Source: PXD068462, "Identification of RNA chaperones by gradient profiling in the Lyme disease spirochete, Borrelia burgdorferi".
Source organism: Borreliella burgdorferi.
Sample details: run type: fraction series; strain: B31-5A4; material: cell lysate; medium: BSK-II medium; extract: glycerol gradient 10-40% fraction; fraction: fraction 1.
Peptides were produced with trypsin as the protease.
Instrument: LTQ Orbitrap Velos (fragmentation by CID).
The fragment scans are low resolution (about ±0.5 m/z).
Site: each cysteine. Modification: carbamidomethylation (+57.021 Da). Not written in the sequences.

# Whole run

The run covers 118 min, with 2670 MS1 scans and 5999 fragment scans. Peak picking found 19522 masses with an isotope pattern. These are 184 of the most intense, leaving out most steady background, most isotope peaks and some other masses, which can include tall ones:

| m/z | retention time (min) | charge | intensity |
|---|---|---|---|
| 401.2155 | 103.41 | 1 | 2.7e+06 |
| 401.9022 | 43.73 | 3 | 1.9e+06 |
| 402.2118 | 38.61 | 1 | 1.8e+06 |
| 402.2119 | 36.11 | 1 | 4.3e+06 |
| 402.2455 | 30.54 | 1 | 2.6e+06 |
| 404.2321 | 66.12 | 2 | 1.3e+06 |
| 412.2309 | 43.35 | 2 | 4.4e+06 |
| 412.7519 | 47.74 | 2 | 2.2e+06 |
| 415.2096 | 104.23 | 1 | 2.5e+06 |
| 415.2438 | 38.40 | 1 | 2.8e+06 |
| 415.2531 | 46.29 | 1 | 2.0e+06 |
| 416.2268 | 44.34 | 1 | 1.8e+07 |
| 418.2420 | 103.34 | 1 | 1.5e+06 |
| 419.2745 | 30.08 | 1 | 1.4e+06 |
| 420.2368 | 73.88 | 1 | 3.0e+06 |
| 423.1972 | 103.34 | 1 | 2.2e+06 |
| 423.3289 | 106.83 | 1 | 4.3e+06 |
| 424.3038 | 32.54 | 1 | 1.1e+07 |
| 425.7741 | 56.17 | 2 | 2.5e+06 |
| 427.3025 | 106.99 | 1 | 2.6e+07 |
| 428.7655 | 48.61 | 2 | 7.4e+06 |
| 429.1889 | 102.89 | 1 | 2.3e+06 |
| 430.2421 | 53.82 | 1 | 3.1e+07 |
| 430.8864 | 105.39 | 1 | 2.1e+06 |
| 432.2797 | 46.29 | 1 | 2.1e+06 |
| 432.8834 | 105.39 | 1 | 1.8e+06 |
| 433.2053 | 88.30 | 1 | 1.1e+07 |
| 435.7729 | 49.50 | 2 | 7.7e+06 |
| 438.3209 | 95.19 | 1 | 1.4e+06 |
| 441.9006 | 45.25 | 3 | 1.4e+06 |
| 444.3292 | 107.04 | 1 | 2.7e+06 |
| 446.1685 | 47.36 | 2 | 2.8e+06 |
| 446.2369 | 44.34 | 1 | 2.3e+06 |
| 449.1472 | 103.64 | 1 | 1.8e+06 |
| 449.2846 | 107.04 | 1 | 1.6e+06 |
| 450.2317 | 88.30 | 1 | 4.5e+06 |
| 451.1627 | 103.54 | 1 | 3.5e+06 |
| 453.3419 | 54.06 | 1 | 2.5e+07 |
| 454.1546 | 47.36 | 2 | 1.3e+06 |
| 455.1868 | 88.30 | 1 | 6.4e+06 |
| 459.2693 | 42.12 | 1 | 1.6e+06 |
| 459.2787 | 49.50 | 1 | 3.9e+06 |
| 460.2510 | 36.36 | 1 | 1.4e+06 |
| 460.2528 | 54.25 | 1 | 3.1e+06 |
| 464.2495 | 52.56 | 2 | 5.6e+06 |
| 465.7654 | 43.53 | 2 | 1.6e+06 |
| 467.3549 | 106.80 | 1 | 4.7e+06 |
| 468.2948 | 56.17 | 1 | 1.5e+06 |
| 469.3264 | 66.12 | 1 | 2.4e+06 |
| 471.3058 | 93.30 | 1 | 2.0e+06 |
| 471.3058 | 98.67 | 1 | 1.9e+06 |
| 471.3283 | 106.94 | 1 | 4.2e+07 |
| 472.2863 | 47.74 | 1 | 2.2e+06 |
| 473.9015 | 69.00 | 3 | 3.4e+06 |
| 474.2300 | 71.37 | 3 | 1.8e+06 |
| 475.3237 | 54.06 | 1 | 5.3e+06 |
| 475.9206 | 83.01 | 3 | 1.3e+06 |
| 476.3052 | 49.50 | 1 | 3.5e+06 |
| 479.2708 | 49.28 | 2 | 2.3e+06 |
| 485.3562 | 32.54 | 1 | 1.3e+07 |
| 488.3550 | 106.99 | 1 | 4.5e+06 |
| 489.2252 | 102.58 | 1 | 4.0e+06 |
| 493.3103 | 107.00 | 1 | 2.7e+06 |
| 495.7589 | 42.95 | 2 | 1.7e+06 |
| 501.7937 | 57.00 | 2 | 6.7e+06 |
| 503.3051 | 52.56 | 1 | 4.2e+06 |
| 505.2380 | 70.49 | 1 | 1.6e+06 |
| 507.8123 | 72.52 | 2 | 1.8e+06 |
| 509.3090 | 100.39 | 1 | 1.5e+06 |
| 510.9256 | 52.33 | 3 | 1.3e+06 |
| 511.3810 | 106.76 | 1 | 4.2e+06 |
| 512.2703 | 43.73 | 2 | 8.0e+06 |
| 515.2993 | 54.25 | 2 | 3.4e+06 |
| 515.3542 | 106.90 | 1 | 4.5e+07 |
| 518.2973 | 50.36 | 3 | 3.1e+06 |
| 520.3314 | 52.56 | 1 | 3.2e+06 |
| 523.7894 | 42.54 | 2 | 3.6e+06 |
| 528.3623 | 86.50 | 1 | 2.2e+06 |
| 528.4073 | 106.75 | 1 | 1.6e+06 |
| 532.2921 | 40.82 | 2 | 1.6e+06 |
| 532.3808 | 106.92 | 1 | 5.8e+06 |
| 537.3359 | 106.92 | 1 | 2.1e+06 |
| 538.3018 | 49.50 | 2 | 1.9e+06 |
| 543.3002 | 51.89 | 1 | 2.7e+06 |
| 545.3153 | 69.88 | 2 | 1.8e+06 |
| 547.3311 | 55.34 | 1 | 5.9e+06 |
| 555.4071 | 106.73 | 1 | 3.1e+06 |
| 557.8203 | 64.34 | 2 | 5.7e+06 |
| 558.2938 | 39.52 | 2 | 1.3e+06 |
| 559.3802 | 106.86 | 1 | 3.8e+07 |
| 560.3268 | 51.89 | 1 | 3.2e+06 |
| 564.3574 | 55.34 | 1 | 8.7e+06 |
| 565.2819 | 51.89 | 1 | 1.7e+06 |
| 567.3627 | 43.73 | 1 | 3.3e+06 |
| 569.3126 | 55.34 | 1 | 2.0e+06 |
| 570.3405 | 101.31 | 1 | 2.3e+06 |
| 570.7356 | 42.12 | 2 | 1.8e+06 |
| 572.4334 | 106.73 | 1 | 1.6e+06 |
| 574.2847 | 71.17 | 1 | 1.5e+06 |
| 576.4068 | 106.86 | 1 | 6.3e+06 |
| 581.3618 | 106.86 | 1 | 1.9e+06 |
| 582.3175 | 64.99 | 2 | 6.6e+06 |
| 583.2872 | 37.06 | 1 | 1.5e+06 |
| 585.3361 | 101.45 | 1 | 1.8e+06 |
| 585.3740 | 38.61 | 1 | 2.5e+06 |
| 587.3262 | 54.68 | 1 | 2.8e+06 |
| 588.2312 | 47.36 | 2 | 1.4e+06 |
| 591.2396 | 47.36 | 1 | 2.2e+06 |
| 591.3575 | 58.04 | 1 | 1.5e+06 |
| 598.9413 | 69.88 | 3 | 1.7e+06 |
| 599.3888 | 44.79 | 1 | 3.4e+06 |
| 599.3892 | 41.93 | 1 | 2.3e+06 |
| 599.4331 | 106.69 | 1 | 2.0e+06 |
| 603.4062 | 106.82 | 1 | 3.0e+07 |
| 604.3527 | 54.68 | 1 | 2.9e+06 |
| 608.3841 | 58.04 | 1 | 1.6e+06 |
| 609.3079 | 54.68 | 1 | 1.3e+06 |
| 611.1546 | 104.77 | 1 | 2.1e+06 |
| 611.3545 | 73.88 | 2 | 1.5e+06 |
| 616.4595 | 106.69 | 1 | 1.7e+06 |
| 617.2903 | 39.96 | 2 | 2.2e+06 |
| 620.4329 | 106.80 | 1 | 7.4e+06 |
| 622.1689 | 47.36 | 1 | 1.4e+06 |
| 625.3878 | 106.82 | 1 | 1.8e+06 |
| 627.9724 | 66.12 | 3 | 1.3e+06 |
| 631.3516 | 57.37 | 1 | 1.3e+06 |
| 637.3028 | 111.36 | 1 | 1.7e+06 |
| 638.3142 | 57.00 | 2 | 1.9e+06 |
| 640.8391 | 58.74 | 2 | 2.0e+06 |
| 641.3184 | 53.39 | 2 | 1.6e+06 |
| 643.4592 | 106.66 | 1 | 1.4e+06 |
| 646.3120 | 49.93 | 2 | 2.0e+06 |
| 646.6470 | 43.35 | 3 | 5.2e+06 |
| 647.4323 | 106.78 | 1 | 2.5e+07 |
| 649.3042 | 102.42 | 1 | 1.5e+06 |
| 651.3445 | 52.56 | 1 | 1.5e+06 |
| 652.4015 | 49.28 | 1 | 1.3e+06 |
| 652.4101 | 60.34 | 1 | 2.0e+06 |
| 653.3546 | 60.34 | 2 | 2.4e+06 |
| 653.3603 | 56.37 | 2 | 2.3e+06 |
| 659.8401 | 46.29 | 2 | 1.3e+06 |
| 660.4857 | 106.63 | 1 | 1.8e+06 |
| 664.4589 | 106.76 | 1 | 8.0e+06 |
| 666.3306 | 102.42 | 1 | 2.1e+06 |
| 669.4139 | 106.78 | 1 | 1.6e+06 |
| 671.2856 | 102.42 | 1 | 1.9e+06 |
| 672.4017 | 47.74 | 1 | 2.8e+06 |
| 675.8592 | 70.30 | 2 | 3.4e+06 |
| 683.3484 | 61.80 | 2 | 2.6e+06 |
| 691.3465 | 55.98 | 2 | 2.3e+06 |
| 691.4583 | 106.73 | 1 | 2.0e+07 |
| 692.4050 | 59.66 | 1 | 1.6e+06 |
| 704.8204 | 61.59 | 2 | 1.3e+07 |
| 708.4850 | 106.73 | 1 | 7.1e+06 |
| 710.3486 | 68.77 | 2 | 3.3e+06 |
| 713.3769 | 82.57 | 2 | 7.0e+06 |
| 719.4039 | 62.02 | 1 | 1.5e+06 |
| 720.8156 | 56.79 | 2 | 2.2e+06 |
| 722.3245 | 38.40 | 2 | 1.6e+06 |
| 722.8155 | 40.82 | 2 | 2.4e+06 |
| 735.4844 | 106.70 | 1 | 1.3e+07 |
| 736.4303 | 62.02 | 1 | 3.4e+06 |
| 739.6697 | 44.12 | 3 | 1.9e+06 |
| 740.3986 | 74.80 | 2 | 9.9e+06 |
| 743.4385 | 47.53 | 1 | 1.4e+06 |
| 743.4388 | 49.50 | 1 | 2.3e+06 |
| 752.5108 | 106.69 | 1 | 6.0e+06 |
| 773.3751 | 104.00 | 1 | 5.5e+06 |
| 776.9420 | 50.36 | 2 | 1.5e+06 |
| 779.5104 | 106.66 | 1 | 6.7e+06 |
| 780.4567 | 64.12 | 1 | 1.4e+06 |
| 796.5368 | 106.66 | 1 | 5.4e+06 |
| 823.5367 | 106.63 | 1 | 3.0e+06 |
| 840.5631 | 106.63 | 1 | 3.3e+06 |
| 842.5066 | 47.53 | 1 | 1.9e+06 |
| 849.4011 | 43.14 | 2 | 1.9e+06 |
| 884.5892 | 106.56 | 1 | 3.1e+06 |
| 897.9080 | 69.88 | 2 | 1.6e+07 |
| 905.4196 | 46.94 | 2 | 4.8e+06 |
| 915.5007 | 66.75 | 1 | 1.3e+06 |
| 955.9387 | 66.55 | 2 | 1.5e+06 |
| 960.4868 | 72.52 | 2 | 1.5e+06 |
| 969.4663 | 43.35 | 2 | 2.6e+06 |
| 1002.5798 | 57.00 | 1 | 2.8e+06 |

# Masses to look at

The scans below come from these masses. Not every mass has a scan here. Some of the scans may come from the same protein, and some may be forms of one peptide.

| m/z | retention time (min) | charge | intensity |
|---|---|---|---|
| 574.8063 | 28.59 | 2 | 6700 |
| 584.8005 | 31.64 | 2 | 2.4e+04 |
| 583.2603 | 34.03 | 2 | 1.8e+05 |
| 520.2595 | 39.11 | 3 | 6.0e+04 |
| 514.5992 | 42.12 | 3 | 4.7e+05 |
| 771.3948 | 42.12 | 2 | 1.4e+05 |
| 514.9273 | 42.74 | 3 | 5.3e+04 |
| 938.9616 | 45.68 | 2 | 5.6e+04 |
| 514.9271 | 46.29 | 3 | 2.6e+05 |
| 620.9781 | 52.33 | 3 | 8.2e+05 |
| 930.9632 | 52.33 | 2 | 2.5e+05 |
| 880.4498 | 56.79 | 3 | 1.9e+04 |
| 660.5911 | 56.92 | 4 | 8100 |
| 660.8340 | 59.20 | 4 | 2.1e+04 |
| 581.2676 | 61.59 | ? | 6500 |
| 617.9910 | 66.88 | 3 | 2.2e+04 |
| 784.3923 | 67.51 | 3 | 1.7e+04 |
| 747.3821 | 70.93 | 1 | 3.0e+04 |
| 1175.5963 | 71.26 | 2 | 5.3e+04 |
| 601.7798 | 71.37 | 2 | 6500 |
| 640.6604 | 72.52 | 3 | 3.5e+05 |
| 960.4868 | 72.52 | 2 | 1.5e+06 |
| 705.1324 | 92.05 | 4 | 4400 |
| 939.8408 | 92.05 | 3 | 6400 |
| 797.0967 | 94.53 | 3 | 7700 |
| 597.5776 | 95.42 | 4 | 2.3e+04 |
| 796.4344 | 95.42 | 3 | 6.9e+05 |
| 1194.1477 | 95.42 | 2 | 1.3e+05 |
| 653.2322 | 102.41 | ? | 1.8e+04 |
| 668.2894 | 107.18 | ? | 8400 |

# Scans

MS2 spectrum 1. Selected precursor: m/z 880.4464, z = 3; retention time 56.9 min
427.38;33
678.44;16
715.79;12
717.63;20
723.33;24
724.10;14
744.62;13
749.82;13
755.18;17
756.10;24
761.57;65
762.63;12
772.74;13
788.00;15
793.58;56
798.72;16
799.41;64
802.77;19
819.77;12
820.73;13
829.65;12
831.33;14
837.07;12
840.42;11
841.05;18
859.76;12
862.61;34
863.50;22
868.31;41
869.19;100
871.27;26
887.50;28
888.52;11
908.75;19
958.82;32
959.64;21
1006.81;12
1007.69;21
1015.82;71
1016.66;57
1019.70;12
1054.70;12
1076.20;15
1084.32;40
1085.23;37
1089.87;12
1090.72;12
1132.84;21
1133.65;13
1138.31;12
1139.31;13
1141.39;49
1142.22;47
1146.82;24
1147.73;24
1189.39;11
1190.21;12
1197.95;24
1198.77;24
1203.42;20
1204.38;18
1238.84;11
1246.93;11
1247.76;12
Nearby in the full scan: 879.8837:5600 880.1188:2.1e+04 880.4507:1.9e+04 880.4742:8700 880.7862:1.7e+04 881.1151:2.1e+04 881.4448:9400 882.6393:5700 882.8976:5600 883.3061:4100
Assignments: y20(2+) at 1015.82 | y22(3+) at 761.57 | y23(3+) at 799.41 | y22(2+) at 1141.39 | y21(2+) at 1084.32 | y19(2+) at 958.82 | y9 at 887.50 | b6 at 723.33 | y18(2+) at 908.75 | y15(2+) at 772.74 | y14(2+) at 715.79 | b20(2+) at 1054.70 | b15(2+) at 819.77 | y16(2+) at 829.65 | y9 M+1 at 888.52
Likeliest peptide: MIINHNTSAINASRNN[Deamidated]GINAANLSK
Assignment confidence: weak
Alternatives: MIINHNTSAINASRN[Deamidated]NGINAANLSK [very weak]; MIINHNTSAIN[Deamidated]ASRNNGINAANLSK [very weak]
Protein: Flagellar filament 41 kDa core protein (fla, P11089)

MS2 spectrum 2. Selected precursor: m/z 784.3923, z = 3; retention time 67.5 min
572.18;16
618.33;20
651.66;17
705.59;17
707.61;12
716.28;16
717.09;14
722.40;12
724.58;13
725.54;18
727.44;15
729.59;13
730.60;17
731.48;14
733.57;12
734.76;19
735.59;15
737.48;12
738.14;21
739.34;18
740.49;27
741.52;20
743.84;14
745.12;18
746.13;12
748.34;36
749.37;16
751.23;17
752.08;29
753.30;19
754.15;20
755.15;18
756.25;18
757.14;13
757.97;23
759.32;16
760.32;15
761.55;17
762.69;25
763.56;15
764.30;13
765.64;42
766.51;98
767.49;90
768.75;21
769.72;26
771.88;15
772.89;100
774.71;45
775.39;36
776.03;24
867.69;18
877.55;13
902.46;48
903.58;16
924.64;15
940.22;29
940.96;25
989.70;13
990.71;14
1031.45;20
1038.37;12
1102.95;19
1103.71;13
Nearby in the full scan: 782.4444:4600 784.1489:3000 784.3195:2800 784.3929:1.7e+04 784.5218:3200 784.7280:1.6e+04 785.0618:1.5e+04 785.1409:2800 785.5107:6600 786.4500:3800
Assignments: y8 at 902.46 | y13(2+) at 738.14 | y5 at 618.33 | y9 at 1031.45 | b14(2+) at 754.15 | b16(2+) at 867.69 | b13(2+) at 725.54 | y8 M+1 at 903.58 | b17(2+) at 924.64 | b8 at 877.55
Likeliest peptide: NTSKAIN[Deamidated]FIQTTEGNLNEVEK
Assignment confidence: weak
Alternatives: N[Deamidated]TSKAINFIQTTEGNLNEVEK [very weak]; NTSKAINFIQ[Deamidated]TTEGNLNEVEK [very weak]
Protein: Flagellar filament 41 kDa core protein (fla, P11089)

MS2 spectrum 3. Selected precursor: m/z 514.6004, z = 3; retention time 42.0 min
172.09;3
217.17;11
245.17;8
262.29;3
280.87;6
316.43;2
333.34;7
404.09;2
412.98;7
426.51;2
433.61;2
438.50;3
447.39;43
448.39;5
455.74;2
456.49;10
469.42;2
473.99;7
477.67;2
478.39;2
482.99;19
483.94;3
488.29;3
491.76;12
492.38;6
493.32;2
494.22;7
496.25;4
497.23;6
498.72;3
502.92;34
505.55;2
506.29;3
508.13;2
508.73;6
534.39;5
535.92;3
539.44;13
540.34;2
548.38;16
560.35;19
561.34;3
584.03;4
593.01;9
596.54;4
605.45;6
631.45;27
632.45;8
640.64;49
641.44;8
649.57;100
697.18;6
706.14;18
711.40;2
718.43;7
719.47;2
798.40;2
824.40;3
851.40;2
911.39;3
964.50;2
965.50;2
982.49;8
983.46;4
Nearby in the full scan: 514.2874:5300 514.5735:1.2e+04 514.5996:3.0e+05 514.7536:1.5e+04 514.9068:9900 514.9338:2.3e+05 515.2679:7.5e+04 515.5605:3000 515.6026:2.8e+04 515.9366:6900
Assignments: y12(2+) at 649.57 | b12(2+) or y12-H2O(2+) at 640.64 | y4 at 447.39 | y6 at 631.45 | y5 at 560.35 | b9-H2O(2+) at 482.99 | y13(2+) at 706.14 | b10(2+) at 548.38 | b10-H2O(2+) at 539.44 | b9(2+) at 491.76 | a2 at 217.17 | b8(2+) at 456.49 | y11(2+) at 593.01 | b9 at 982.49 | b2 at 245.17 | y6 M+1 at 632.45 | y7 at 718.43 | y3 at 333.34 | b11(2+) at 605.45 | y4 M+1 at 448.39 | b9 M+1 at 983.46 | y5 M+1 at 561.34 | y2 at 262.29 | b8 at 911.39 | y10(2+) at 535.92 | b7 at 824.40 | b9-H2O at 964.50 | y7 M+1 at 719.47
Likeliest peptide: MIINHNTSAINASR
Assignment confidence: very strong
Alternatives: n/a
Protein: Flagellar filament 41 kDa core protein (fla, P11089)

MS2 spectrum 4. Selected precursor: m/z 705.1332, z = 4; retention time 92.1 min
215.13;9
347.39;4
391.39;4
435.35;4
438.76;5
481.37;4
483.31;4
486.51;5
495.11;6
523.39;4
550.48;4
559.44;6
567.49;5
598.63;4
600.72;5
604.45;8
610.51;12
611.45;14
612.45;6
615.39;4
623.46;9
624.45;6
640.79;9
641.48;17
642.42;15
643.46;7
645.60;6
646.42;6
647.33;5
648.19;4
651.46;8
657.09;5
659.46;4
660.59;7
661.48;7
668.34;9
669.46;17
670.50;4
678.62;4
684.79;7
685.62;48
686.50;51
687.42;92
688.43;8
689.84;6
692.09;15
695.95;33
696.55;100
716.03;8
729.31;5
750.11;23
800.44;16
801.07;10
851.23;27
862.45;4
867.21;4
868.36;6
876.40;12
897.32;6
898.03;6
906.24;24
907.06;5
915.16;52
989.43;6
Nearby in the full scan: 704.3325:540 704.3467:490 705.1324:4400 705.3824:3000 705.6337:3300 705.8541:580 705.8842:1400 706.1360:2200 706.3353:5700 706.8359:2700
Assignments: y16(2+) at 915.16 | y12(2+) at 685.62 | y15(2+) at 851.23 | y16-H2O(2+) at 906.24 | y13(2+) at 750.11 | y14(2+) at 800.44 | b8 at 876.40 | b12-H2O(2+) at 651.46 | b12(2+) at 660.59 | b9 at 989.43 | b7 at 729.31 | b6 at 615.39
Likeliest peptide: NTSKAINFIQTTEGNLNEVEKVLVR
Assignment confidence: very strong
Alternatives: n/a
Protein: Flagellar filament 41 kDa core protein (fla, P11089)

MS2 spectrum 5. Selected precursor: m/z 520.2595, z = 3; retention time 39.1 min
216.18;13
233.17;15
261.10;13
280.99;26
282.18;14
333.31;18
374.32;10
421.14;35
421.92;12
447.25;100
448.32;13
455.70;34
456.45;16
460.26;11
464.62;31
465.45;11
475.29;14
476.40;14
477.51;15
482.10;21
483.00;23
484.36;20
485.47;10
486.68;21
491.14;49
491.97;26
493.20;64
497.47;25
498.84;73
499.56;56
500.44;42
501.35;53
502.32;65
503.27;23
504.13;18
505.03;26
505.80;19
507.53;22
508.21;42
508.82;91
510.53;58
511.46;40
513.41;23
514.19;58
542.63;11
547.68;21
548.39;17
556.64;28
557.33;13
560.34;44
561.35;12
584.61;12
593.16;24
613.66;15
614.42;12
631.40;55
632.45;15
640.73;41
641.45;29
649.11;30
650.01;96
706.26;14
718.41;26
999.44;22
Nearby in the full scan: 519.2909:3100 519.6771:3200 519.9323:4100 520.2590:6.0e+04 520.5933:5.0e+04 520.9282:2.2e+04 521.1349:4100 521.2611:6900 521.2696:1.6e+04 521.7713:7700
Relative to scan 3, this peptide measures about 16.98 Da heavier. The peaks in common include that scan's y3, y4, y5, y6, y7, y11(2+), y12(2+) and y13(2+). Shifted by that mass, divided by the ion's charge: scan 3's b8(2+) to 464.62, b9 to 999.44, b10(2+) to 556.64.
Assignments: y4 at 447.25 | y12(2+) at 650.01 | parent-H2O(3+) at 514.19 | y6 at 631.40 | y5 at 560.34 | b7(2+) at 421.14 | b8(2+) at 464.62 | b10(2+) at 556.64 | y7 at 718.41 | y11(2+) at 593.16 | b9 at 999.44 | y3 at 333.31 | y6 M+1 at 632.45 | a2 at 233.17 | y13(2+) at 706.26 | y4 M+1 at 448.32 | b2 at 261.10 | y5 M+1 at 561.35 | b3 at 374.32
Likeliest peptide: M[Oxidation]IIN[Deamidated]HNTSAINASR
Assignment confidence: weak
Alternatives: M[Oxidation]IINHN[Deamidated]TSAINASR [weak]
Protein: Flagellar filament 41 kDa core protein (fla, P11089)

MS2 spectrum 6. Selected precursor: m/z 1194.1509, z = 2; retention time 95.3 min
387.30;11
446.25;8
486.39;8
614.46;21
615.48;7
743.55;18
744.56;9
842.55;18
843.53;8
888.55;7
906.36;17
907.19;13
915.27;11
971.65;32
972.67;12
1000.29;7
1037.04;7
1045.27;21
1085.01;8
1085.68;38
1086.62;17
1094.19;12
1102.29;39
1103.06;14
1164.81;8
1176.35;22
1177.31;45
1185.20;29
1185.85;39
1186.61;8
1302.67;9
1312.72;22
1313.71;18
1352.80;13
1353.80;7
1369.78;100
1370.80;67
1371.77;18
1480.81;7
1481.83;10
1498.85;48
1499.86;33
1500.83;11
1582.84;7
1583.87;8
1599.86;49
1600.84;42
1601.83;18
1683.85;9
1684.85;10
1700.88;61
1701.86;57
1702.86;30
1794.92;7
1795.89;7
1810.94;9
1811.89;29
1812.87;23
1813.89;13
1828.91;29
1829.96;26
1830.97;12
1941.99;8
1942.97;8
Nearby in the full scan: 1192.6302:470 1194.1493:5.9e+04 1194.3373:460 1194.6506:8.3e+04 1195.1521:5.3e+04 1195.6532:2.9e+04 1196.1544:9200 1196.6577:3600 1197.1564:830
Assignments: y12 at 1369.78 | y12 M+1 at 1370.80 | y15 at 1700.88 | y15 M+1 at 1701.86 | y14 at 1599.86 | y13 at 1498.85 | y14 M+1 at 1600.84 | y19(2+) at 1102.29 | y9 at 1085.68 | y13 M+1 at 1499.86 | y8 or y17(2+) at 971.65 | y16-NH3 at 1811.89 | parent-H2O(2+) at 1185.20 | y16 at 1828.91 | y16 M+1 at 1829.96 | y16-NH3 M+1 at 1812.87 | y11 at 1312.72 | y5 at 614.46 | y18(2+) at 1045.27 | y11 M+1 at 1313.71 | y7 at 842.55 | y6 at 743.55 | y9 M+1 at 1086.62 | y12-NH3 at 1352.80 | y3 at 387.30 | y16(2+) at 915.27 | y13-NH3 at 1481.83 | y15-NH3 M+1 at 1684.85 | y15-NH3 at 1683.85 | b12 at 1302.67 | y6 M+1 at 744.56 | y16-H2O at 1810.94 | y14-NH3 M+1 at 1583.87 | y17 at 1941.99 | y4 at 486.39 | y17 M+1 at 1942.97 | y7 M+1 at 843.53 | b4 at 446.25 | y13-H2O at 1480.81 | y5 M+1 at 615.48 | y14-NH3 at 1582.84 | y12-NH3 M+1 at 1353.80
Likeliest peptide: AINFIQTTEGNLNEVEKVLVR
Assignment confidence: very strong
Alternatives: n/a
Protein: Flagellar filament 41 kDa core protein (fla, P11089)

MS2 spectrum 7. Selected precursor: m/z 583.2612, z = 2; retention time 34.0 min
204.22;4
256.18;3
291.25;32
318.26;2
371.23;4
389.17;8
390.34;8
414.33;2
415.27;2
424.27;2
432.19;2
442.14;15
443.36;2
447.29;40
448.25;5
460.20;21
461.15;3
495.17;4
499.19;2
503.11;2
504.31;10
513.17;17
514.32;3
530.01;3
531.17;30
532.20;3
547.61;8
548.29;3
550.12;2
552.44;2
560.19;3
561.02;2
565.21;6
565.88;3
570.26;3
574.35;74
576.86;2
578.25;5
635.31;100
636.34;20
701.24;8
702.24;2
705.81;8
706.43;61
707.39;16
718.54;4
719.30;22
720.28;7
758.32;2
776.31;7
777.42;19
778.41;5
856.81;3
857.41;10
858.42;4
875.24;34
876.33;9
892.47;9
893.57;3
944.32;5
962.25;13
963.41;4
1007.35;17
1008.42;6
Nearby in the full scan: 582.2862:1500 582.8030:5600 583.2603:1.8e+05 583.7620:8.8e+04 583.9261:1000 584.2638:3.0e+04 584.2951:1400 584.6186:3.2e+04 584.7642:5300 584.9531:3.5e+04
Assignments: y7 at 635.31 | parent-H2O(2+) at 574.35 | y8 at 706.43 | y5 at 447.29 | b10 at 875.24 | y3 at 291.25 | b6 at 531.17 | b8 at 719.30 | b5 at 460.20 | y7 M+1 at 636.34 | y9 at 777.42 | y11 at 1007.35 | b6-H2O at 513.17 | y8 M+1 at 707.39 | b5-H2O at 442.14 | b10-H2O at 857.41 | y11(2+) at 504.31 | y10 at 892.47 | b10 M+1 at 876.33 | b8-H2O at 701.24 | b4 at 389.17 | b9 at 776.31 | b8 M+1 at 720.28 | y11 M+1 at 1008.42 | y6 at 578.25 | y9 M+1 at 778.41 | y5 M+1 at 448.25 | b11-H2O at 944.32 | b4-H2O at 371.23 | b10-H2O M+1 at 858.42 | y2 at 204.22 | b7-H2O at 570.26 | b6 M+1 at 532.20 | b6-H2O M+1 at 514.32 | b5 M+1 at 461.15 | y10 M+1 at 893.57 | b3-H2O at 256.18 | b9-H2O at 758.32 | b8-H2O M+1 at 702.24 | y7(2+) at 318.26 | a5 at 432.19
Likeliest peptide: ASDDAAGMGVSGK
Assignment confidence: very strong
Alternatives: n/a
Protein: Flagellar filament 41 kDa core protein (fla, P11089)

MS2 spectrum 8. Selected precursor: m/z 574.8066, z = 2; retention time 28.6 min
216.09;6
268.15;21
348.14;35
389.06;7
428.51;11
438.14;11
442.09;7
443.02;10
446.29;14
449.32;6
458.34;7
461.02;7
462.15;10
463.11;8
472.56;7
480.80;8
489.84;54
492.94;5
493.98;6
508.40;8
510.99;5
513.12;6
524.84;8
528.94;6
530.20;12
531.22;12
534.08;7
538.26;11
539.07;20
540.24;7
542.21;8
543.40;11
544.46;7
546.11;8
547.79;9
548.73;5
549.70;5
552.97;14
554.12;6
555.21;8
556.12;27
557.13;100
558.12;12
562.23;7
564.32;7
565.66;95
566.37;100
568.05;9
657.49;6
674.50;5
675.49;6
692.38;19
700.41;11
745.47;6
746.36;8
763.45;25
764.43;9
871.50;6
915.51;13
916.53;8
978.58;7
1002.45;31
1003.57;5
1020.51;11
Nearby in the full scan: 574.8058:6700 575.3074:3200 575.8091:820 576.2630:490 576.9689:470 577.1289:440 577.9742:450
Assignments: parent-H2O(2+) at 565.66 | y9(2+) at 489.84 | b10 at 1002.45 | y7 at 763.45 | y6 at 692.38 | y8(2+) at 446.29 | b9 at 915.51 | b7 at 700.41 | y7 M+1 at 764.43 | b9 M+1 at 916.53 | y7-NH3 at 746.36 | y9 at 978.58 | y7-H2O at 745.47 | y4 at 449.32 | y2-H2O at 216.09 | b10 M+1 at 1003.57
Likeliest peptide: GLSQASRNTSK
Assignment confidence: very strong
Alternatives: n/a
Protein: Flagellar filament 41 kDa core protein (fla, P11089)

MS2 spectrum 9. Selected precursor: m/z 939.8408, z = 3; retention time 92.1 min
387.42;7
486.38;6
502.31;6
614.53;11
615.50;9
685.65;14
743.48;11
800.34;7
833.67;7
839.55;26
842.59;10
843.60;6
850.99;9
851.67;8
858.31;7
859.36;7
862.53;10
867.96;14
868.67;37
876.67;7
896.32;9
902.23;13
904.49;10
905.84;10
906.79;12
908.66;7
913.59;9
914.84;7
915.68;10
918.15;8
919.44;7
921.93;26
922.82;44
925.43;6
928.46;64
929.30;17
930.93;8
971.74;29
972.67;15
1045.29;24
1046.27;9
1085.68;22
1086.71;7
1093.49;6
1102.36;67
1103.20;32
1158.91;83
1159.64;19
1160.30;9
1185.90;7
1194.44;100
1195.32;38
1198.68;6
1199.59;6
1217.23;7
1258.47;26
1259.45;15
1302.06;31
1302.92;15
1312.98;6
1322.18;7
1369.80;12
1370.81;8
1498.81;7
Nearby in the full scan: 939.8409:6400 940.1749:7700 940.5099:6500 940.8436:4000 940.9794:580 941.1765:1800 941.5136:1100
The same neutral mass as scan 4, in a different charge state and at about the same time. The peaks in common include that scan's b8, y12(2+), y14(2+) and y15(2+).
Assignments: y21(2+) at 1194.44 | y20(2+) at 1158.91 | y19(2+) at 1102.36 | y23(2+) at 1302.06 | y8 or y17(2+) at 971.74 | y22(3+) at 839.55 | y22(2+) at 1258.47 | y18(2+) at 1045.29 | y9 at 1085.68 | y12(2+) at 685.65 | y24(3+) at 902.23 | y12 at 1369.80 | y6 at 743.48 | y5 at 614.53 | y7 at 842.59 | y15(2+) at 850.99 | y12 M+1 at 1370.81 | y13 at 1498.81 | y14(2+) at 800.34 | y9 M+1 at 1086.71 | b8 at 876.67 | b8-NH3 at 859.36 | b24(2+) at 1322.18 | y3 at 387.42 | y11 at 1312.98 | y7 M+1 at 843.60 | y10 at 1198.68 | b5 at 502.31
Likeliest peptide: NTSKAINFIQTTEGNLNEVEKVLVR
Assignment confidence: very strong
Alternatives: n/a
Protein: Flagellar filament 41 kDa core protein (fla, P11089)

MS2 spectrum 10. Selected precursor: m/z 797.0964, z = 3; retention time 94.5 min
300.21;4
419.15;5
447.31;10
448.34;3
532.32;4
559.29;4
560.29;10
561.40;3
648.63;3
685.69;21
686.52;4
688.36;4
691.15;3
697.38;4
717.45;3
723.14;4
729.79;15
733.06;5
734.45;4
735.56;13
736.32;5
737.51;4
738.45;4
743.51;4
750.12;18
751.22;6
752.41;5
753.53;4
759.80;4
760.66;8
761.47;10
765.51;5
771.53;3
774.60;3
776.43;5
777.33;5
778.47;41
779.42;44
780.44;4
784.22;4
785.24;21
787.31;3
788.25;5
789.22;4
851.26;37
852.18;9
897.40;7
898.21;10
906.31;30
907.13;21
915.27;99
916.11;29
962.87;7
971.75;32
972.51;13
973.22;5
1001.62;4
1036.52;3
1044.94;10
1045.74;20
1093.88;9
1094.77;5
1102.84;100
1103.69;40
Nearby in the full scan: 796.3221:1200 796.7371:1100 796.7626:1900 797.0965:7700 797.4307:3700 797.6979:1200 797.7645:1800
Assignments: y19(2+) at 1102.84 | y16(2+) at 915.27 | y15(2+) at 851.26 | y8 or y17(2+) at 971.75 | y16-H2O(2+) at 906.31 | y12(2+) at 685.69 | y13(2+) at 750.12 | y19(3+) at 735.56 | b4 at 447.31 | b5 at 560.29 | a7 at 761.47 | y18(2+) at 1044.94 | y19-H2O(2+) at 1093.88 | y6 at 743.51 | b6 at 688.36 | b3 at 300.21 | b5 M+1 at 561.40 | b4 M+1 at 448.34 | b7-H2O at 771.53
Likeliest peptide: AIN[Deamidated]FIQTTEGNLNEVEKVLVR picked at isotope +1
Assignment confidence: moderate
Alternatives: AIN[Deamidated]FIQTTEGNLN[Deamidated]EVEKVLVR [very weak]; AIN[Deamidated]FIQTTEGN[Deamidated]LNEVEKVLVR [very weak]
Protein: Flagellar filament 41 kDa core protein (fla, P11089)

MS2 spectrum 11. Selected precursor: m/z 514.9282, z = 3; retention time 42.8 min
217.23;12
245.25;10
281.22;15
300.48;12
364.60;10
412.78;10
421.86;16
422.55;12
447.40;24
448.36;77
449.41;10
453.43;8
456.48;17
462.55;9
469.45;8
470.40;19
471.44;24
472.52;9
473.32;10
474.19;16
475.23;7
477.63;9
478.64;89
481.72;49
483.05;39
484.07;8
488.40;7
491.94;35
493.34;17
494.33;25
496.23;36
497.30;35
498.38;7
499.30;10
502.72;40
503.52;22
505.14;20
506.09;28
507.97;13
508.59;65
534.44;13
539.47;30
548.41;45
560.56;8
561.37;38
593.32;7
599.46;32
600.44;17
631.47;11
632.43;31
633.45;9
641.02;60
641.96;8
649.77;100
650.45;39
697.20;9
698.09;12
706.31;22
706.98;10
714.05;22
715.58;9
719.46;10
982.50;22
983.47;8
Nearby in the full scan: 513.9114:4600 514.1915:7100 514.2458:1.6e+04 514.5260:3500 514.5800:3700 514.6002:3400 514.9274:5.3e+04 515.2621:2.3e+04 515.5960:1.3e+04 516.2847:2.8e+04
Relative to scan 3, this peptide measures about 0.98 Da heavier. The peaks in common include scan 3's b2, b8(2+), b9, b9(2+), b10(2+), y11(2+) and y12(2+).
Assignments: y12(2+) at 649.77 | y4 at 448.36 | b10(2+) at 548.41 | b9-H2O(2+) at 483.05 | y5 at 561.37 | b9(2+) at 491.94 | y6 at 632.43 | b10-H2O(2+) at 539.47 | b8-H2O(2+) at 447.40 | y13(3+) at 471.44 | y13(2+) or b6-NH3 at 706.31 | b9 at 982.50 | b8(2+) at 456.48 | y5(2+) at 281.22 | a2 at 217.23 | b2 at 245.25 | y4 M+1 at 449.41 | b7(2+) at 412.78 | y7 at 719.46 | y6 M+1 at 633.45 | b9 M+1 at 983.47 | y11(2+) at 593.32
Likeliest peptide: MIINHNTSAIN[Deamidated]ASR
Assignment confidence: strong
Alternatives: n/a
Protein: Flagellar filament 41 kDa core protein (fla, P11089)

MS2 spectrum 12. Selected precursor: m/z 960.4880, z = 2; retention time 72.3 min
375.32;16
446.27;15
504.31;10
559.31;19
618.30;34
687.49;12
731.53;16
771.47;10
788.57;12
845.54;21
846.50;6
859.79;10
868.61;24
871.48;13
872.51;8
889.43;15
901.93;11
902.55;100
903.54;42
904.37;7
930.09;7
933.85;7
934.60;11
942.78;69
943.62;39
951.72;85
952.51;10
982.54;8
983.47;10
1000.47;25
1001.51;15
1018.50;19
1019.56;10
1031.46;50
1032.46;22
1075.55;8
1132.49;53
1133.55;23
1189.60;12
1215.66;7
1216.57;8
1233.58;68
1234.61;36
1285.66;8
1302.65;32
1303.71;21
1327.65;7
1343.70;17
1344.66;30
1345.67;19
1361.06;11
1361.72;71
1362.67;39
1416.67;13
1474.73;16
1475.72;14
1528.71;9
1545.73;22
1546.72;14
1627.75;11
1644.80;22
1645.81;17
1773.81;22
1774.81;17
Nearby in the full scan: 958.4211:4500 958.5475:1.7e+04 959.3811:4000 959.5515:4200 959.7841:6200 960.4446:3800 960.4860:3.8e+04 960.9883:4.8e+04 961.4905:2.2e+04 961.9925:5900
Relative to scan 6, this peptide measures about 467.33 Da lighter. Shared peaks include that scan's b4 and b12. Moved by the same mass: scan 6's y7 to 375.32 (y3 here), y9 to 618.30 (y5 here), y11 to 845.54 (y7 here), y12 to 902.55 (y8 here), y13 to 1031.46 (y9 here).
Assignments: y8 at 902.55 | parent-H2O(2+) at 951.72 | y12 at 1361.72 | y11 at 1233.58 | y10 at 1132.49 | y9 at 1031.46 | y8 M+1 at 903.54 | y12 M+1 at 1362.67 | y11 M+1 at 1234.61 | y5 at 618.30 | b12 at 1302.65 | y12-NH3 at 1344.66 | b9-H2O at 1000.47 | y15(2+) at 868.61 | y10 M+1 at 1133.55 | y9 M+1 at 1032.46 | b16 at 1773.81 | b14 at 1545.73 | b15 at 1644.80 | b12 M+1 at 1303.71 | y7 at 845.54 | b9 at 1018.50 | y12-NH3 M+1 at 1345.67 | b5 at 559.31 | b15 M+1 at 1645.81 | y12-H2O at 1343.70 | b16 M+1 at 1774.81 | y3 at 375.32 | y6 at 731.53 | y13 at 1474.73 | b4 at 446.27 | b8 at 889.43 | b14 M+1 at 1546.72 | y13 M+1 at 1475.72 | b8-H2O at 871.48 | b13 at 1416.67 | b7 at 788.57 | b6 at 687.49 | b11 at 1189.60 | b15-NH3 at 1627.75 | y4 at 504.31 | b7-NH3 at 771.47 | b9 M+1 at 1019.56 | b14-NH3 at 1528.71 | b10 at 1075.55 | b8-H2O M+1 at 872.51 | y11-NH3 at 1216.57 | b12-NH3 at 1285.66 | y11-H2O at 1215.66 | y7 M+1 at 846.50
Likeliest peptide: AINFIQTTEGNLNEVEK
Assignment confidence: very strong
Alternatives: n/a
Protein: Flagellar filament 41 kDa core protein (fla, P11089)

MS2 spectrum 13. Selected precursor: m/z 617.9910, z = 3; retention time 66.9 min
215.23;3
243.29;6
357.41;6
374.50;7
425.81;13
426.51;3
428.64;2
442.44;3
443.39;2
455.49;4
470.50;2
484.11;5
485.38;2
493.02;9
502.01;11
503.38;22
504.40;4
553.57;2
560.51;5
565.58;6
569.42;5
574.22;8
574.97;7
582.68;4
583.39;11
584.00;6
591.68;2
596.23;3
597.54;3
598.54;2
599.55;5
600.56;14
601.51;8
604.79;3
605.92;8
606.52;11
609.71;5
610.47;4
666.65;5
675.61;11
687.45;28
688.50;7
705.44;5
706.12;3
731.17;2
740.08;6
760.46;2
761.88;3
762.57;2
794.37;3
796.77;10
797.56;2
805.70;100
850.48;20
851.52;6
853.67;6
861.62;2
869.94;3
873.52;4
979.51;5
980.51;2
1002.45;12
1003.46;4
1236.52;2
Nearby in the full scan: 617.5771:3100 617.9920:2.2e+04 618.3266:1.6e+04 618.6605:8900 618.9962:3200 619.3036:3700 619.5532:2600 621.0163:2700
Assignments: y14(2+) at 805.70 | y6 at 687.45 | y4 at 503.38 | y7 at 850.48 | y7(2+) at 425.81 | b9 at 1002.45 | b10(2+) at 583.39 | b12(2+) at 675.61 | b9(2+) at 502.01 | b14(2+) or y14-H2O(2+) at 796.77 | b9-H2O(2+) at 493.02 | y3 at 374.50 | y6 M+1 at 688.50 | y7 M+1 at 851.52 | b13(2+) at 740.08 | b15(2+) at 853.67 | y12(2+) at 705.44 | y8 at 979.51 | b9 M+1 at 1003.46 | y4 M+1 at 504.40 | b8 at 873.52 | y13(2+) at 761.88 | a2 at 215.23 | y15(2+) at 869.94 | y8 M+1 at 980.51
Likeliest peptide: LESIKNSTEYAIENLK
Assignment confidence: strong
Alternatives: n/a
Protein: a variant or close relative of Flagellar filament 41 kDa core protein (fla, P11089)

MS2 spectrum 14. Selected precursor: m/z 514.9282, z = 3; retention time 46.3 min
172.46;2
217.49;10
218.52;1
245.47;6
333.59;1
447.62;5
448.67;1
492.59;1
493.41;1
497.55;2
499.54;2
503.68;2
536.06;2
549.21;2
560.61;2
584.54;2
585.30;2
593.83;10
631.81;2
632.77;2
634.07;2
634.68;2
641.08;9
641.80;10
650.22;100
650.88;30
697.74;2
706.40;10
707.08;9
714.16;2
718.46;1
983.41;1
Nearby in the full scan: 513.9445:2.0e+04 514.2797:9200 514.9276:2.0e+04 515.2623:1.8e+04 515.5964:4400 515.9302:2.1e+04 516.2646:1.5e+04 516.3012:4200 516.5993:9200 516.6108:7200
Against scan 3, this peptide measures about 0.98 Da heavier. Shared peaks include scan 3's b2, y4, y5 and y6.
Assignments: y12(2+) at 650.22 | a2 at 217.49 | b12(2+) at 641.80 | y13(2+) or b6-H2O at 706.40 | y12-H2O(2+) at 641.08 | b2 at 245.47 | y4 at 447.62 | y6 at 631.81 | y5 at 560.61 | y4 M+1 at 448.67
Likeliest peptide: MIINHN[Deamidated]TSAINASR
Assignment confidence: weak
Alternatives: MIIN[Deamidated]HNTSAINASR [weak]
Protein: Flagellar filament 41 kDa core protein (fla, P11089)

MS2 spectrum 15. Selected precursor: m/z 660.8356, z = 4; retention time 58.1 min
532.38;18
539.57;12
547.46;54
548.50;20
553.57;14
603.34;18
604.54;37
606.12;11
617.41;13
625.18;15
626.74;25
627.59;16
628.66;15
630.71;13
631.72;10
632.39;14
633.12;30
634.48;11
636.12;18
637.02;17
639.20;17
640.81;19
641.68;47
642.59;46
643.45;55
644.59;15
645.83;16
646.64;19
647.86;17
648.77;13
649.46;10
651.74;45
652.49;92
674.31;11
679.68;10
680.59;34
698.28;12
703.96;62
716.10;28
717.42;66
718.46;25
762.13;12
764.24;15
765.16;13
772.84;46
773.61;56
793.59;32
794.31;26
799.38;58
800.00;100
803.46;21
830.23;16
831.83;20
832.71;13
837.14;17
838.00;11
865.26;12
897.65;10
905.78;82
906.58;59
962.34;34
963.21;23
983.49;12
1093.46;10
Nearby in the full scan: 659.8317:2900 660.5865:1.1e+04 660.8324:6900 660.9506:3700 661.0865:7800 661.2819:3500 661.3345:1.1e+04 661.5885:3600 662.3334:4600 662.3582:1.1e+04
Assignments: b17(2+) at 905.78 | y7 at 717.42 | b20(3+) at 703.96 | b12(2+) at 641.68 | y15(2+) at 772.84 | b17(3+) at 604.54 | b18(2+) at 962.34 | y13(2+) at 680.59 | y14(2+) at 716.10 | y7 M+1 at 718.46 | y6 at 603.34 | y5 at 532.38 | b9 at 983.49 | y17(2+) at 865.26
Likeliest peptide: MIINHN[Deamidated]TSAINASRNN[Deamidated]GINAANLSK
Assignment confidence: very weak
Alternatives: MIIN[Deamidated]HNTSAINASRNN[Deamidated]GINAANLSK [very weak]; MIINHNTSAINASRN[Deamidated]N[Deamidated]GINAANLSK [very weak]; MIINHN[Deamidated]TSAINASRN[Deamidated]NGINAANLSK [very weak]
Protein: Flagellar filament 41 kDa core protein (fla, P11089), if the peptide is right

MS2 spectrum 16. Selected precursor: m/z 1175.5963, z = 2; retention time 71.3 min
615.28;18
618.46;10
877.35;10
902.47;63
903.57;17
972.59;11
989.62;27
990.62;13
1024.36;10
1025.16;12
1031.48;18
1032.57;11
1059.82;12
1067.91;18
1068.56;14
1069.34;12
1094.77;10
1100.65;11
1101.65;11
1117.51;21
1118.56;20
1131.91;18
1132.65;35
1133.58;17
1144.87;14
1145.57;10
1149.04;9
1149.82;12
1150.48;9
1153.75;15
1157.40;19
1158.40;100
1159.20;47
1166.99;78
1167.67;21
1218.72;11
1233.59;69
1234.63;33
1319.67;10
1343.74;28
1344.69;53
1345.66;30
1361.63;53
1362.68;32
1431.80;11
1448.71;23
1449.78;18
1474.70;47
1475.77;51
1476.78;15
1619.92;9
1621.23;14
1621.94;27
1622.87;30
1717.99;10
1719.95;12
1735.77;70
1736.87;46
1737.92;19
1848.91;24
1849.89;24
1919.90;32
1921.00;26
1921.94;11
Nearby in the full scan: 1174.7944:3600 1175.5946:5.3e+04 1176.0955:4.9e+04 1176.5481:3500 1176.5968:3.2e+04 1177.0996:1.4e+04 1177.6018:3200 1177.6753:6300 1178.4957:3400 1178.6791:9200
Compared with scan 12, this peptide measures about 430.22 Da heavier. Recurring here: that scan's y8, y9, y10, y11, y12 and y13. Shifted by that mass: scan 12's b5 to 989.62 (b9 here), b6 to 1117.51 (b10 here), b7 to 1218.72 (b11 here), b8 to 1319.67 (b12 here), b9 to 1448.71 (b13 here).
Assignments: parent-H2O(2+) at 1166.99 | y15 at 1735.77 | y11 at 1233.59 | y8 at 902.47 | y12 at 1361.63 | y13 M+1 at 1475.77 | y13 at 1474.70 | y15 M+1 at 1736.87 | y10 at 1132.65 | y11 M+1 at 1234.63 | y17 at 1919.90 | y12 M+1 at 1362.68 | b9 at 989.62 | y17 M+1 at 1921.00 | y16 at 1848.91 | y16 M+1 at 1849.89 | b13 at 1448.71 | b10 at 1117.51 | b13 M+1 at 1449.78 | y9 at 1031.48 | b6 at 615.28 | y10 M+1 at 1133.58 | y8 M+1 at 903.57 | b9 M+1 at 990.62 | b11 at 1218.72 | b10-NH3 at 1100.65 | b9-NH3 at 972.59 | y9 M+1 at 1032.57 | b12 at 1319.67 | b15 at 1619.92
Likeliest peptide: NTSKAINFIQTTEGNLNEVEK
Assignment confidence: very strong
Alternatives: n/a
Protein: Flagellar filament 41 kDa core protein (fla, P11089)

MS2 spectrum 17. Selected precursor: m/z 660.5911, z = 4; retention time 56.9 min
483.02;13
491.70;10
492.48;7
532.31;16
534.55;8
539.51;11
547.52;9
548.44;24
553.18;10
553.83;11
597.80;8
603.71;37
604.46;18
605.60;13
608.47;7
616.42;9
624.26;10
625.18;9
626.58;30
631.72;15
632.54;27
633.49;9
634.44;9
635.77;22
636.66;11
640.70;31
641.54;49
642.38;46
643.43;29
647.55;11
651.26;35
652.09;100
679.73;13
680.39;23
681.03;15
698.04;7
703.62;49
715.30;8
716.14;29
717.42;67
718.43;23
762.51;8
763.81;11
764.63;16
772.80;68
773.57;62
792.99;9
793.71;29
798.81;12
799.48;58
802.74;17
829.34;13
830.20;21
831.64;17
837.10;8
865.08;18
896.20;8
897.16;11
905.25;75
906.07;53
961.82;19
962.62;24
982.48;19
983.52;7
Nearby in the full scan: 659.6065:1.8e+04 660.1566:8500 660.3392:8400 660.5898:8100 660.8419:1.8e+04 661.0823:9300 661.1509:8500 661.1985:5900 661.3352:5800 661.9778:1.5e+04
Assignments: b17(2+) at 905.25 | y15(2+) at 772.80 | y7 at 717.42 | y23(3+) at 799.48 | b20(3+) at 703.62 | b12(2+) at 640.70 | y14(2+) at 716.14 | b10(2+) at 548.44 | y13(2+) at 680.39 | y7 M+1 at 718.43 | b9 at 982.48 | y17(2+) at 865.08 | y5 at 532.31 | b14(2+) at 762.51 | b9 M+1 at 983.52
Likeliest peptide: MIINHNTSAINASRNN[Deamidated]GINAANLSK
Assignment confidence: weak
Alternatives: MIINHNTSAINASRN[Deamidated]NGINAANLSK [very weak]; MIINHNTSAIN[Deamidated]ASRNNGINAANLSK [very weak]; MIINHNTSAINASRNNGIN[Deamidated]AANLSK [very weak]
Protein: Flagellar filament 41 kDa core protein (fla, P11089)

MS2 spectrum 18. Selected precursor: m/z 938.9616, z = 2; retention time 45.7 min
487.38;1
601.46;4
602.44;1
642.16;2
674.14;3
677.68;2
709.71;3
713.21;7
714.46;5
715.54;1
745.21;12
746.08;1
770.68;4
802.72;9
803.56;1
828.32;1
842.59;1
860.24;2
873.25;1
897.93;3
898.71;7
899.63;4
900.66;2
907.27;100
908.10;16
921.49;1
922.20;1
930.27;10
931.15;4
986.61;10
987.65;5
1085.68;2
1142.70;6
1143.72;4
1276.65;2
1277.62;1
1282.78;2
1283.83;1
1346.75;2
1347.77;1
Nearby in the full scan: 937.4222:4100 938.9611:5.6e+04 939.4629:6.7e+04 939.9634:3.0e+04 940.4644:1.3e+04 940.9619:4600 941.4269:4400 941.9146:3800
Compared with scan 7, the neutral mass is about 711.40 Da heavier. Shifted by that mass, divided by the ion's charge: scan 7's y7 to 1346.75 (y13 here), y7(2+) to 674.14 (y13(2+) here), y11(2+) to 860.24 (y17(2+) here).
Assignments: y15(2+) at 745.21 | parent-H2O(2+) at 930.27 | y9 at 986.61 | y16(2+) at 802.72 | y11 at 1142.70 | y6 at 714.46 | y9 M+1 at 987.65 | y5 at 601.46 | y11 M+1 at 1143.72 | y13(2+) at 674.14 | y14(2+) at 709.71 | y13 at 1346.75 | b14 at 1276.65 | y17(2+) at 860.24 | y6 M+1 at 715.54 | y13 M+1 at 1347.77 | y5 M+1 at 602.44 | y7 at 842.59 | b14 M+1 at 1277.62 | y4 at 487.38
Likeliest peptide: ASDDAAGM[Oxidation]GVSGKINAQIR
Assignment confidence: very strong
Alternatives: n/a
Protein: Flagellar filament 41 kDa core protein (fla, P11089)

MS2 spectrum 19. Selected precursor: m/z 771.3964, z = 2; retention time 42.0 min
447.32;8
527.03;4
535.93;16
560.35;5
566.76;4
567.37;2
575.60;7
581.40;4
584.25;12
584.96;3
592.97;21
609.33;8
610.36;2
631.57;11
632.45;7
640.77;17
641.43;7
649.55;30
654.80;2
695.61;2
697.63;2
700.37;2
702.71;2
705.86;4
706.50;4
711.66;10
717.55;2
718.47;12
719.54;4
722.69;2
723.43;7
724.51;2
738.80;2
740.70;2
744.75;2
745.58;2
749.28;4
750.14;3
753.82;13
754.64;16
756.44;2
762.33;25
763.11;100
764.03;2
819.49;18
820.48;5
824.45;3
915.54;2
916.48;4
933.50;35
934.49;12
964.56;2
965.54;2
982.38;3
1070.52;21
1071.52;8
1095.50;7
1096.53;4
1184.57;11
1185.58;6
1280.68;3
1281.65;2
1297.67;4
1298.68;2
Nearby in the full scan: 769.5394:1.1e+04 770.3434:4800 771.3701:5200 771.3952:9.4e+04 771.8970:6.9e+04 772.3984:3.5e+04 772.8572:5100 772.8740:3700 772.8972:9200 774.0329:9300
The same neutral mass as scan 3, in a different charge state and at about the same time. Shared peaks include that scan's b9, y4, y5, y6, y7, y10(2+), y11(2+) and y12(2+).
Assignments: y9 at 933.50 | y12(2+) at 649.55 | parent-H2O(2+) at 762.33 | y10 at 1070.52 | y11(2+) at 592.97 | y8 at 819.49 | y10(2+) at 535.93 | y9 M+1 at 934.49 | y7 at 718.47 | y11 at 1184.57 | y6 at 631.57 | y10 M+1 at 1071.52 | b5 at 609.33 | y4 at 447.32 | b6 at 723.43 | b10 at 1095.50 | y11 M+1 at 1185.58 | y8 M+1 at 820.48 | y5 at 560.35 | y12 at 1297.67 | a5 at 581.40 | y9-NH3 at 916.48 | y7 M+1 at 719.54 | b10 M+1 at 1096.53 | b9 at 982.38 | b7 at 824.45 | b6 M+1 at 724.51 | y9-H2O at 915.54 | y12 M+1 at 1298.68 | y7-H2O at 700.37 | b9-H2O at 964.56 | b5 M+1 at 610.36
Likeliest peptide: MIINHNTSAINASR
Assignment confidence: very strong
Alternatives: n/a
Protein: Flagellar filament 41 kDa core protein (fla, P11089)

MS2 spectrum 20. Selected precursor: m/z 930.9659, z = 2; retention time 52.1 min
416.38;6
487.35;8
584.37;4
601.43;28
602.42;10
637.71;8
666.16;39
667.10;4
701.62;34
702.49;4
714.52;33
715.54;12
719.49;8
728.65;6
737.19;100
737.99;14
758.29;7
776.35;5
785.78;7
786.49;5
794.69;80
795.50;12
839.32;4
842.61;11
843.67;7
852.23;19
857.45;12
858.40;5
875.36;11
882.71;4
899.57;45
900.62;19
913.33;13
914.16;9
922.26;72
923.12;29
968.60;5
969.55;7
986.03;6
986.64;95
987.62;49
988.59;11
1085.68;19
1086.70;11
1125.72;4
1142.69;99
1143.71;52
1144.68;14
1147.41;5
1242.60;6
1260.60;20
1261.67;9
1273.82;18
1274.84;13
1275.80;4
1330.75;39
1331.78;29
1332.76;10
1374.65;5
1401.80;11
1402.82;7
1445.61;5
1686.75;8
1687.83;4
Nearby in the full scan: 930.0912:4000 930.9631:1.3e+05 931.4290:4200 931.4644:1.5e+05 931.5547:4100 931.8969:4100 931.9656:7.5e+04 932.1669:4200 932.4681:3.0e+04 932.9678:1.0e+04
Against scan 18, this peptide measures about 15.99 Da lighter. Recurring here: scan 18's y4, y5, y6, y7, y9 and y11. Moved by the same mass, divided by the ion's charge: that scan's b14 to 1260.60, y13 to 1330.75, y13(2+) to 666.16, y14(2+) to 701.62, y15(2+) to 737.19.
Assignments: y15(2+) at 737.19 | y11 at 1142.69 | y9 at 986.64 | y16(2+) at 794.69 | parent-H2O(2+) at 922.26 | y11 M+1 at 1143.71 | y9 M+1 at 987.62 | y8 at 899.57 | y13 at 1330.75 | y13(2+) at 666.16 | y14(2+) at 701.62 | y6 at 714.52 | y13 M+1 at 1331.78 | y5 at 601.43 | b14 at 1260.60 | y10 at 1085.68 | y8 M+1 at 900.62 | y17(2+) at 852.23 | y12 at 1273.82 | y12 M+1 at 1274.84 | y6 M+1 at 715.54 | b10-H2O at 857.45 | b10 at 875.36 | y10 M+1 at 1086.70 | y7 at 842.61 | y14 at 1401.80 | y5 M+1 at 602.42 | b14 M+1 at 1261.67 | y4 at 487.35 | b18 at 1686.75 | b8 at 719.49 | y9-NH3 at 969.55 | y14 M+1 at 1402.82 | b9-H2O at 758.29 | y7 M+1 at 843.67 | b14-H2O at 1242.60 | y3 at 416.38 | b16 at 1445.61 | b9 at 776.35 | b13 at 1147.41 | b15 at 1374.65 | y9-H2O at 968.60 | y5-NH3 at 584.37 | y11-NH3 at 1125.72 | b18 M+1 at 1687.83
Likeliest peptide: ASDDAAGMGVSGKINAQIR
Assignment confidence: very strong
Alternatives: n/a
Protein: Flagellar filament 41 kDa core protein (fla, P11089)

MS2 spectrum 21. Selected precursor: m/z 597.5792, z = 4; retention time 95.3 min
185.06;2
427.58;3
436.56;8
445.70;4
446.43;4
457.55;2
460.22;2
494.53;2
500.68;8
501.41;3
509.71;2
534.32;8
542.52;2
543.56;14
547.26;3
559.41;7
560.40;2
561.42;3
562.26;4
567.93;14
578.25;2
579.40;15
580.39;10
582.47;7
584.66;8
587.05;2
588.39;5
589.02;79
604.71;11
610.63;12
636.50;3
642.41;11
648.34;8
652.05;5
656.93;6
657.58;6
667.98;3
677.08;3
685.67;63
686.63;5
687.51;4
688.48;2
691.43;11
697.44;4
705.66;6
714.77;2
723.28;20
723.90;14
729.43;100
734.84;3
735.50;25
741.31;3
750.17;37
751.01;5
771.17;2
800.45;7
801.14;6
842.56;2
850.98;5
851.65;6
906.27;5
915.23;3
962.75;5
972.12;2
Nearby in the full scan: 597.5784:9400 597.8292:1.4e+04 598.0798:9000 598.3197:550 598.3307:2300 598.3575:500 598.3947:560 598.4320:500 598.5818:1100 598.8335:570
The same neutral mass as scan 6, at another charge and at about the same time. Recurring here: scan 6's b4, y7 and y16(2+).
Assignments: y12(2+) at 685.67 | y13(2+) at 750.17 | y19(3+) at 735.50 | y9(2+) at 543.56 | y15(3+) at 567.93 | y16(3+) at 610.63 | y14(3+) or y9-H2O(2+) at 534.32 | b5 at 559.41 | y14(2+) at 800.45 | y11(2+) at 656.93 | y15(2+) at 850.98 | b4 at 446.43 | y16(2+) at 915.23 | b5 M+1 at 560.40 | y7 at 842.56 | b2 at 185.06
Likeliest peptide: AINFIQTTEGNLNEVEKVLVR
Assignment confidence: very strong
Alternatives: n/a
Protein: Flagellar filament 41 kDa core protein (fla, P11089)

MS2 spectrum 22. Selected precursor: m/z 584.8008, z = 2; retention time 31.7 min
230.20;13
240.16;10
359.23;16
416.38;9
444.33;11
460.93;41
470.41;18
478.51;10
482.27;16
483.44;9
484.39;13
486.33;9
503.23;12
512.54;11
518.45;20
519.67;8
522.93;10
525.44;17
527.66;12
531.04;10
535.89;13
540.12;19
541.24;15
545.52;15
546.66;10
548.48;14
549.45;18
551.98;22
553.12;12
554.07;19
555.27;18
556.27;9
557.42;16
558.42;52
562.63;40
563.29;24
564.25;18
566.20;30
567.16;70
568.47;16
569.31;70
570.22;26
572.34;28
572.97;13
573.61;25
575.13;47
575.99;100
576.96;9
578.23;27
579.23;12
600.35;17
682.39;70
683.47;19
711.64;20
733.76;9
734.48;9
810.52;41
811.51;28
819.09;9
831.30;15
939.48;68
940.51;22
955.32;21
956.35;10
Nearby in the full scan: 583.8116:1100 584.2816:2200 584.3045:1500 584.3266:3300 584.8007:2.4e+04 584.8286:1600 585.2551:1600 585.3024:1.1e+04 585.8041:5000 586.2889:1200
Assignments: parent-H2O(2+) at 575.99 | y6 at 682.39 | y5 at 569.31 | y8 at 939.48 | y7 at 810.52 | y5 M+1 at 570.22 | y8 M+1 at 940.51 | y6 M+1 at 683.47 | b4-NH3 or y8(2+) at 470.41 | b5 at 600.35 | y4 at 482.27 | b3 at 359.23 | b8 at 831.30 | b2 at 230.20
Likeliest peptide: TQEKLSSGYR
Assignment confidence: very strong
Alternatives: n/a
Protein: Flagellar filament 41 kDa core protein (fla, P11089)

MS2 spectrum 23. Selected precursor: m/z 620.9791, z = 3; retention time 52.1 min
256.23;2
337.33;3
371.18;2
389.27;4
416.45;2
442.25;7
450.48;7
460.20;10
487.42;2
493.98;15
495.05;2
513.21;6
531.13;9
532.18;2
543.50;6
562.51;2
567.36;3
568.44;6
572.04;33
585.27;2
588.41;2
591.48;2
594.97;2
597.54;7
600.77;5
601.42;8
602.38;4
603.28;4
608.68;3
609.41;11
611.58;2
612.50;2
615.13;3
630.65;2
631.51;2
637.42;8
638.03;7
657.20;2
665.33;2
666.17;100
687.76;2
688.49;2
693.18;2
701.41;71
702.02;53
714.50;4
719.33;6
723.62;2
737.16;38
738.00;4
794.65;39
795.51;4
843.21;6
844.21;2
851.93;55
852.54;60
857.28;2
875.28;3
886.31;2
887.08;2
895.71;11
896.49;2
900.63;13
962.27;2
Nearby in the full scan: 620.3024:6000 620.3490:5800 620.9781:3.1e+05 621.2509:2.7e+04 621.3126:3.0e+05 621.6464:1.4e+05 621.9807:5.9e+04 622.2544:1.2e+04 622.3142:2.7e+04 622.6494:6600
The same neutral mass as scan 20, at another charge and at about the same time. Shared peaks include scan 20's y4, y5, y6, y13(2+), y14(2+), y15(2+), y16(2+) and y17(2+).
Assignments: y13(2+) at 666.17 | y14(2+) at 701.41 | y17(2+) at 851.93 | y16(2+) at 794.65 | y15(2+) at 737.16 | y11(2+) at 572.04 | y9(2+) at 493.98 | y18(2+) at 895.71 | b5 at 460.20 | b6 at 531.13 | y12(2+) at 637.42 | y5 at 601.42 | b5-H2O at 442.25 | b6-H2O at 513.21 | y10(2+) at 543.50 | b8 at 719.33 | b4 at 389.27 | y6 at 714.50 | b10 at 875.28 | y4 at 487.42 | b6 M+1 at 532.18
Likeliest peptide: ASDDAAGMGVSGKINAQIR
Assignment confidence: very strong
Alternatives: n/a
Protein: Flagellar filament 41 kDa core protein (fla, P11089)

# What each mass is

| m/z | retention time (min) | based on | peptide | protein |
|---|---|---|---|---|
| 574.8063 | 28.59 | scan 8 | GLSQASRNTSK | fla |
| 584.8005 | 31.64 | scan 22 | TQEKLSSGYR | fla |
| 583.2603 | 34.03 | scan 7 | ASDDAAGMGVSGK | fla |
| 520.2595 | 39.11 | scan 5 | M[Oxidation]IIN[Deamidated]HNTSAINASR (site uncertain) | fla |
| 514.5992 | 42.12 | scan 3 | MIINHNTSAINASR | fla |
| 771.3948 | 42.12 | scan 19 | MIINHNTSAINASR | fla |
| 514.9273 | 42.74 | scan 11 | MIINHNTSAIN[Deamidated]ASR | fla |
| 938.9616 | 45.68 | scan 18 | ASDDAAGM[Oxidation]GVSGKINAQIR | fla |
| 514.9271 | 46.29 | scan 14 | MIINHN[Deamidated]TSAINASR (site uncertain) | fla |
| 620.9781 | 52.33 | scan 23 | ASDDAAGMGVSGKINAQIR | fla |
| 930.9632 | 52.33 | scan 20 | ASDDAAGMGVSGKINAQIR | fla |
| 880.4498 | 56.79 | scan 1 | MIINHNTSAINASRNN[Deamidated]GINAANLSK (site uncertain) | fla |
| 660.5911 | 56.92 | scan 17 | MIINHNTSAINASRNN[Deamidated]GINAANLSK (site uncertain) | fla |
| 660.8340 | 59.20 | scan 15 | MIINHN[Deamidated]TSAINASRNN[Deamidated]GINAANLSK (only a guess) | fla, if the peptide is right |
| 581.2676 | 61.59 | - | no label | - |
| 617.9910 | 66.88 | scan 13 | LESIKNSTEYAIENLK | a variant or close relative of fla |
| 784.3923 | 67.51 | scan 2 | NTSKAIN[Deamidated]FIQTTEGNLNEVEK (site uncertain) | fla |
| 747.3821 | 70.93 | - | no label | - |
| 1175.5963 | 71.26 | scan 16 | NTSKAINFIQTTEGNLNEVEK | fla |
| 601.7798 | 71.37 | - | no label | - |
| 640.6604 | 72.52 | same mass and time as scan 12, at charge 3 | AINFIQTTEGNLNEVEK | fla |
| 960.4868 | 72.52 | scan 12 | AINFIQTTEGNLNEVEK | fla |
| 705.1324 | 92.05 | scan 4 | NTSKAINFIQTTEGNLNEVEKVLVR | fla |
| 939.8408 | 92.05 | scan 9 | NTSKAINFIQTTEGNLNEVEKVLVR | fla |
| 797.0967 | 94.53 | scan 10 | AIN[Deamidated]FIQTTEGNLNEVEKVLVR picked at isotope +1 (modification uncertain) | fla |
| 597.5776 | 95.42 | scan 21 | AINFIQTTEGNLNEVEKVLVR | fla |
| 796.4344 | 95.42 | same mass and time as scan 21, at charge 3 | AINFIQTTEGNLNEVEKVLVR | fla |
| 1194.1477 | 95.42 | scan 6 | AINFIQTTEGNLNEVEKVLVR | fla |
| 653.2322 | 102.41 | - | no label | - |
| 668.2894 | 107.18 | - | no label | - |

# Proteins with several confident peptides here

- Scans 1, 2, 3, 4, 5, 6, 7, 8, 9, 10, 11, 12, 13, 14, 16, 17, 18, 19, 20, 21, 22 and 23: 11 peptides of Flagellar filament 41 kDa core protein (fla, P11089) or of its close relatives. Scan 15 may belong here too.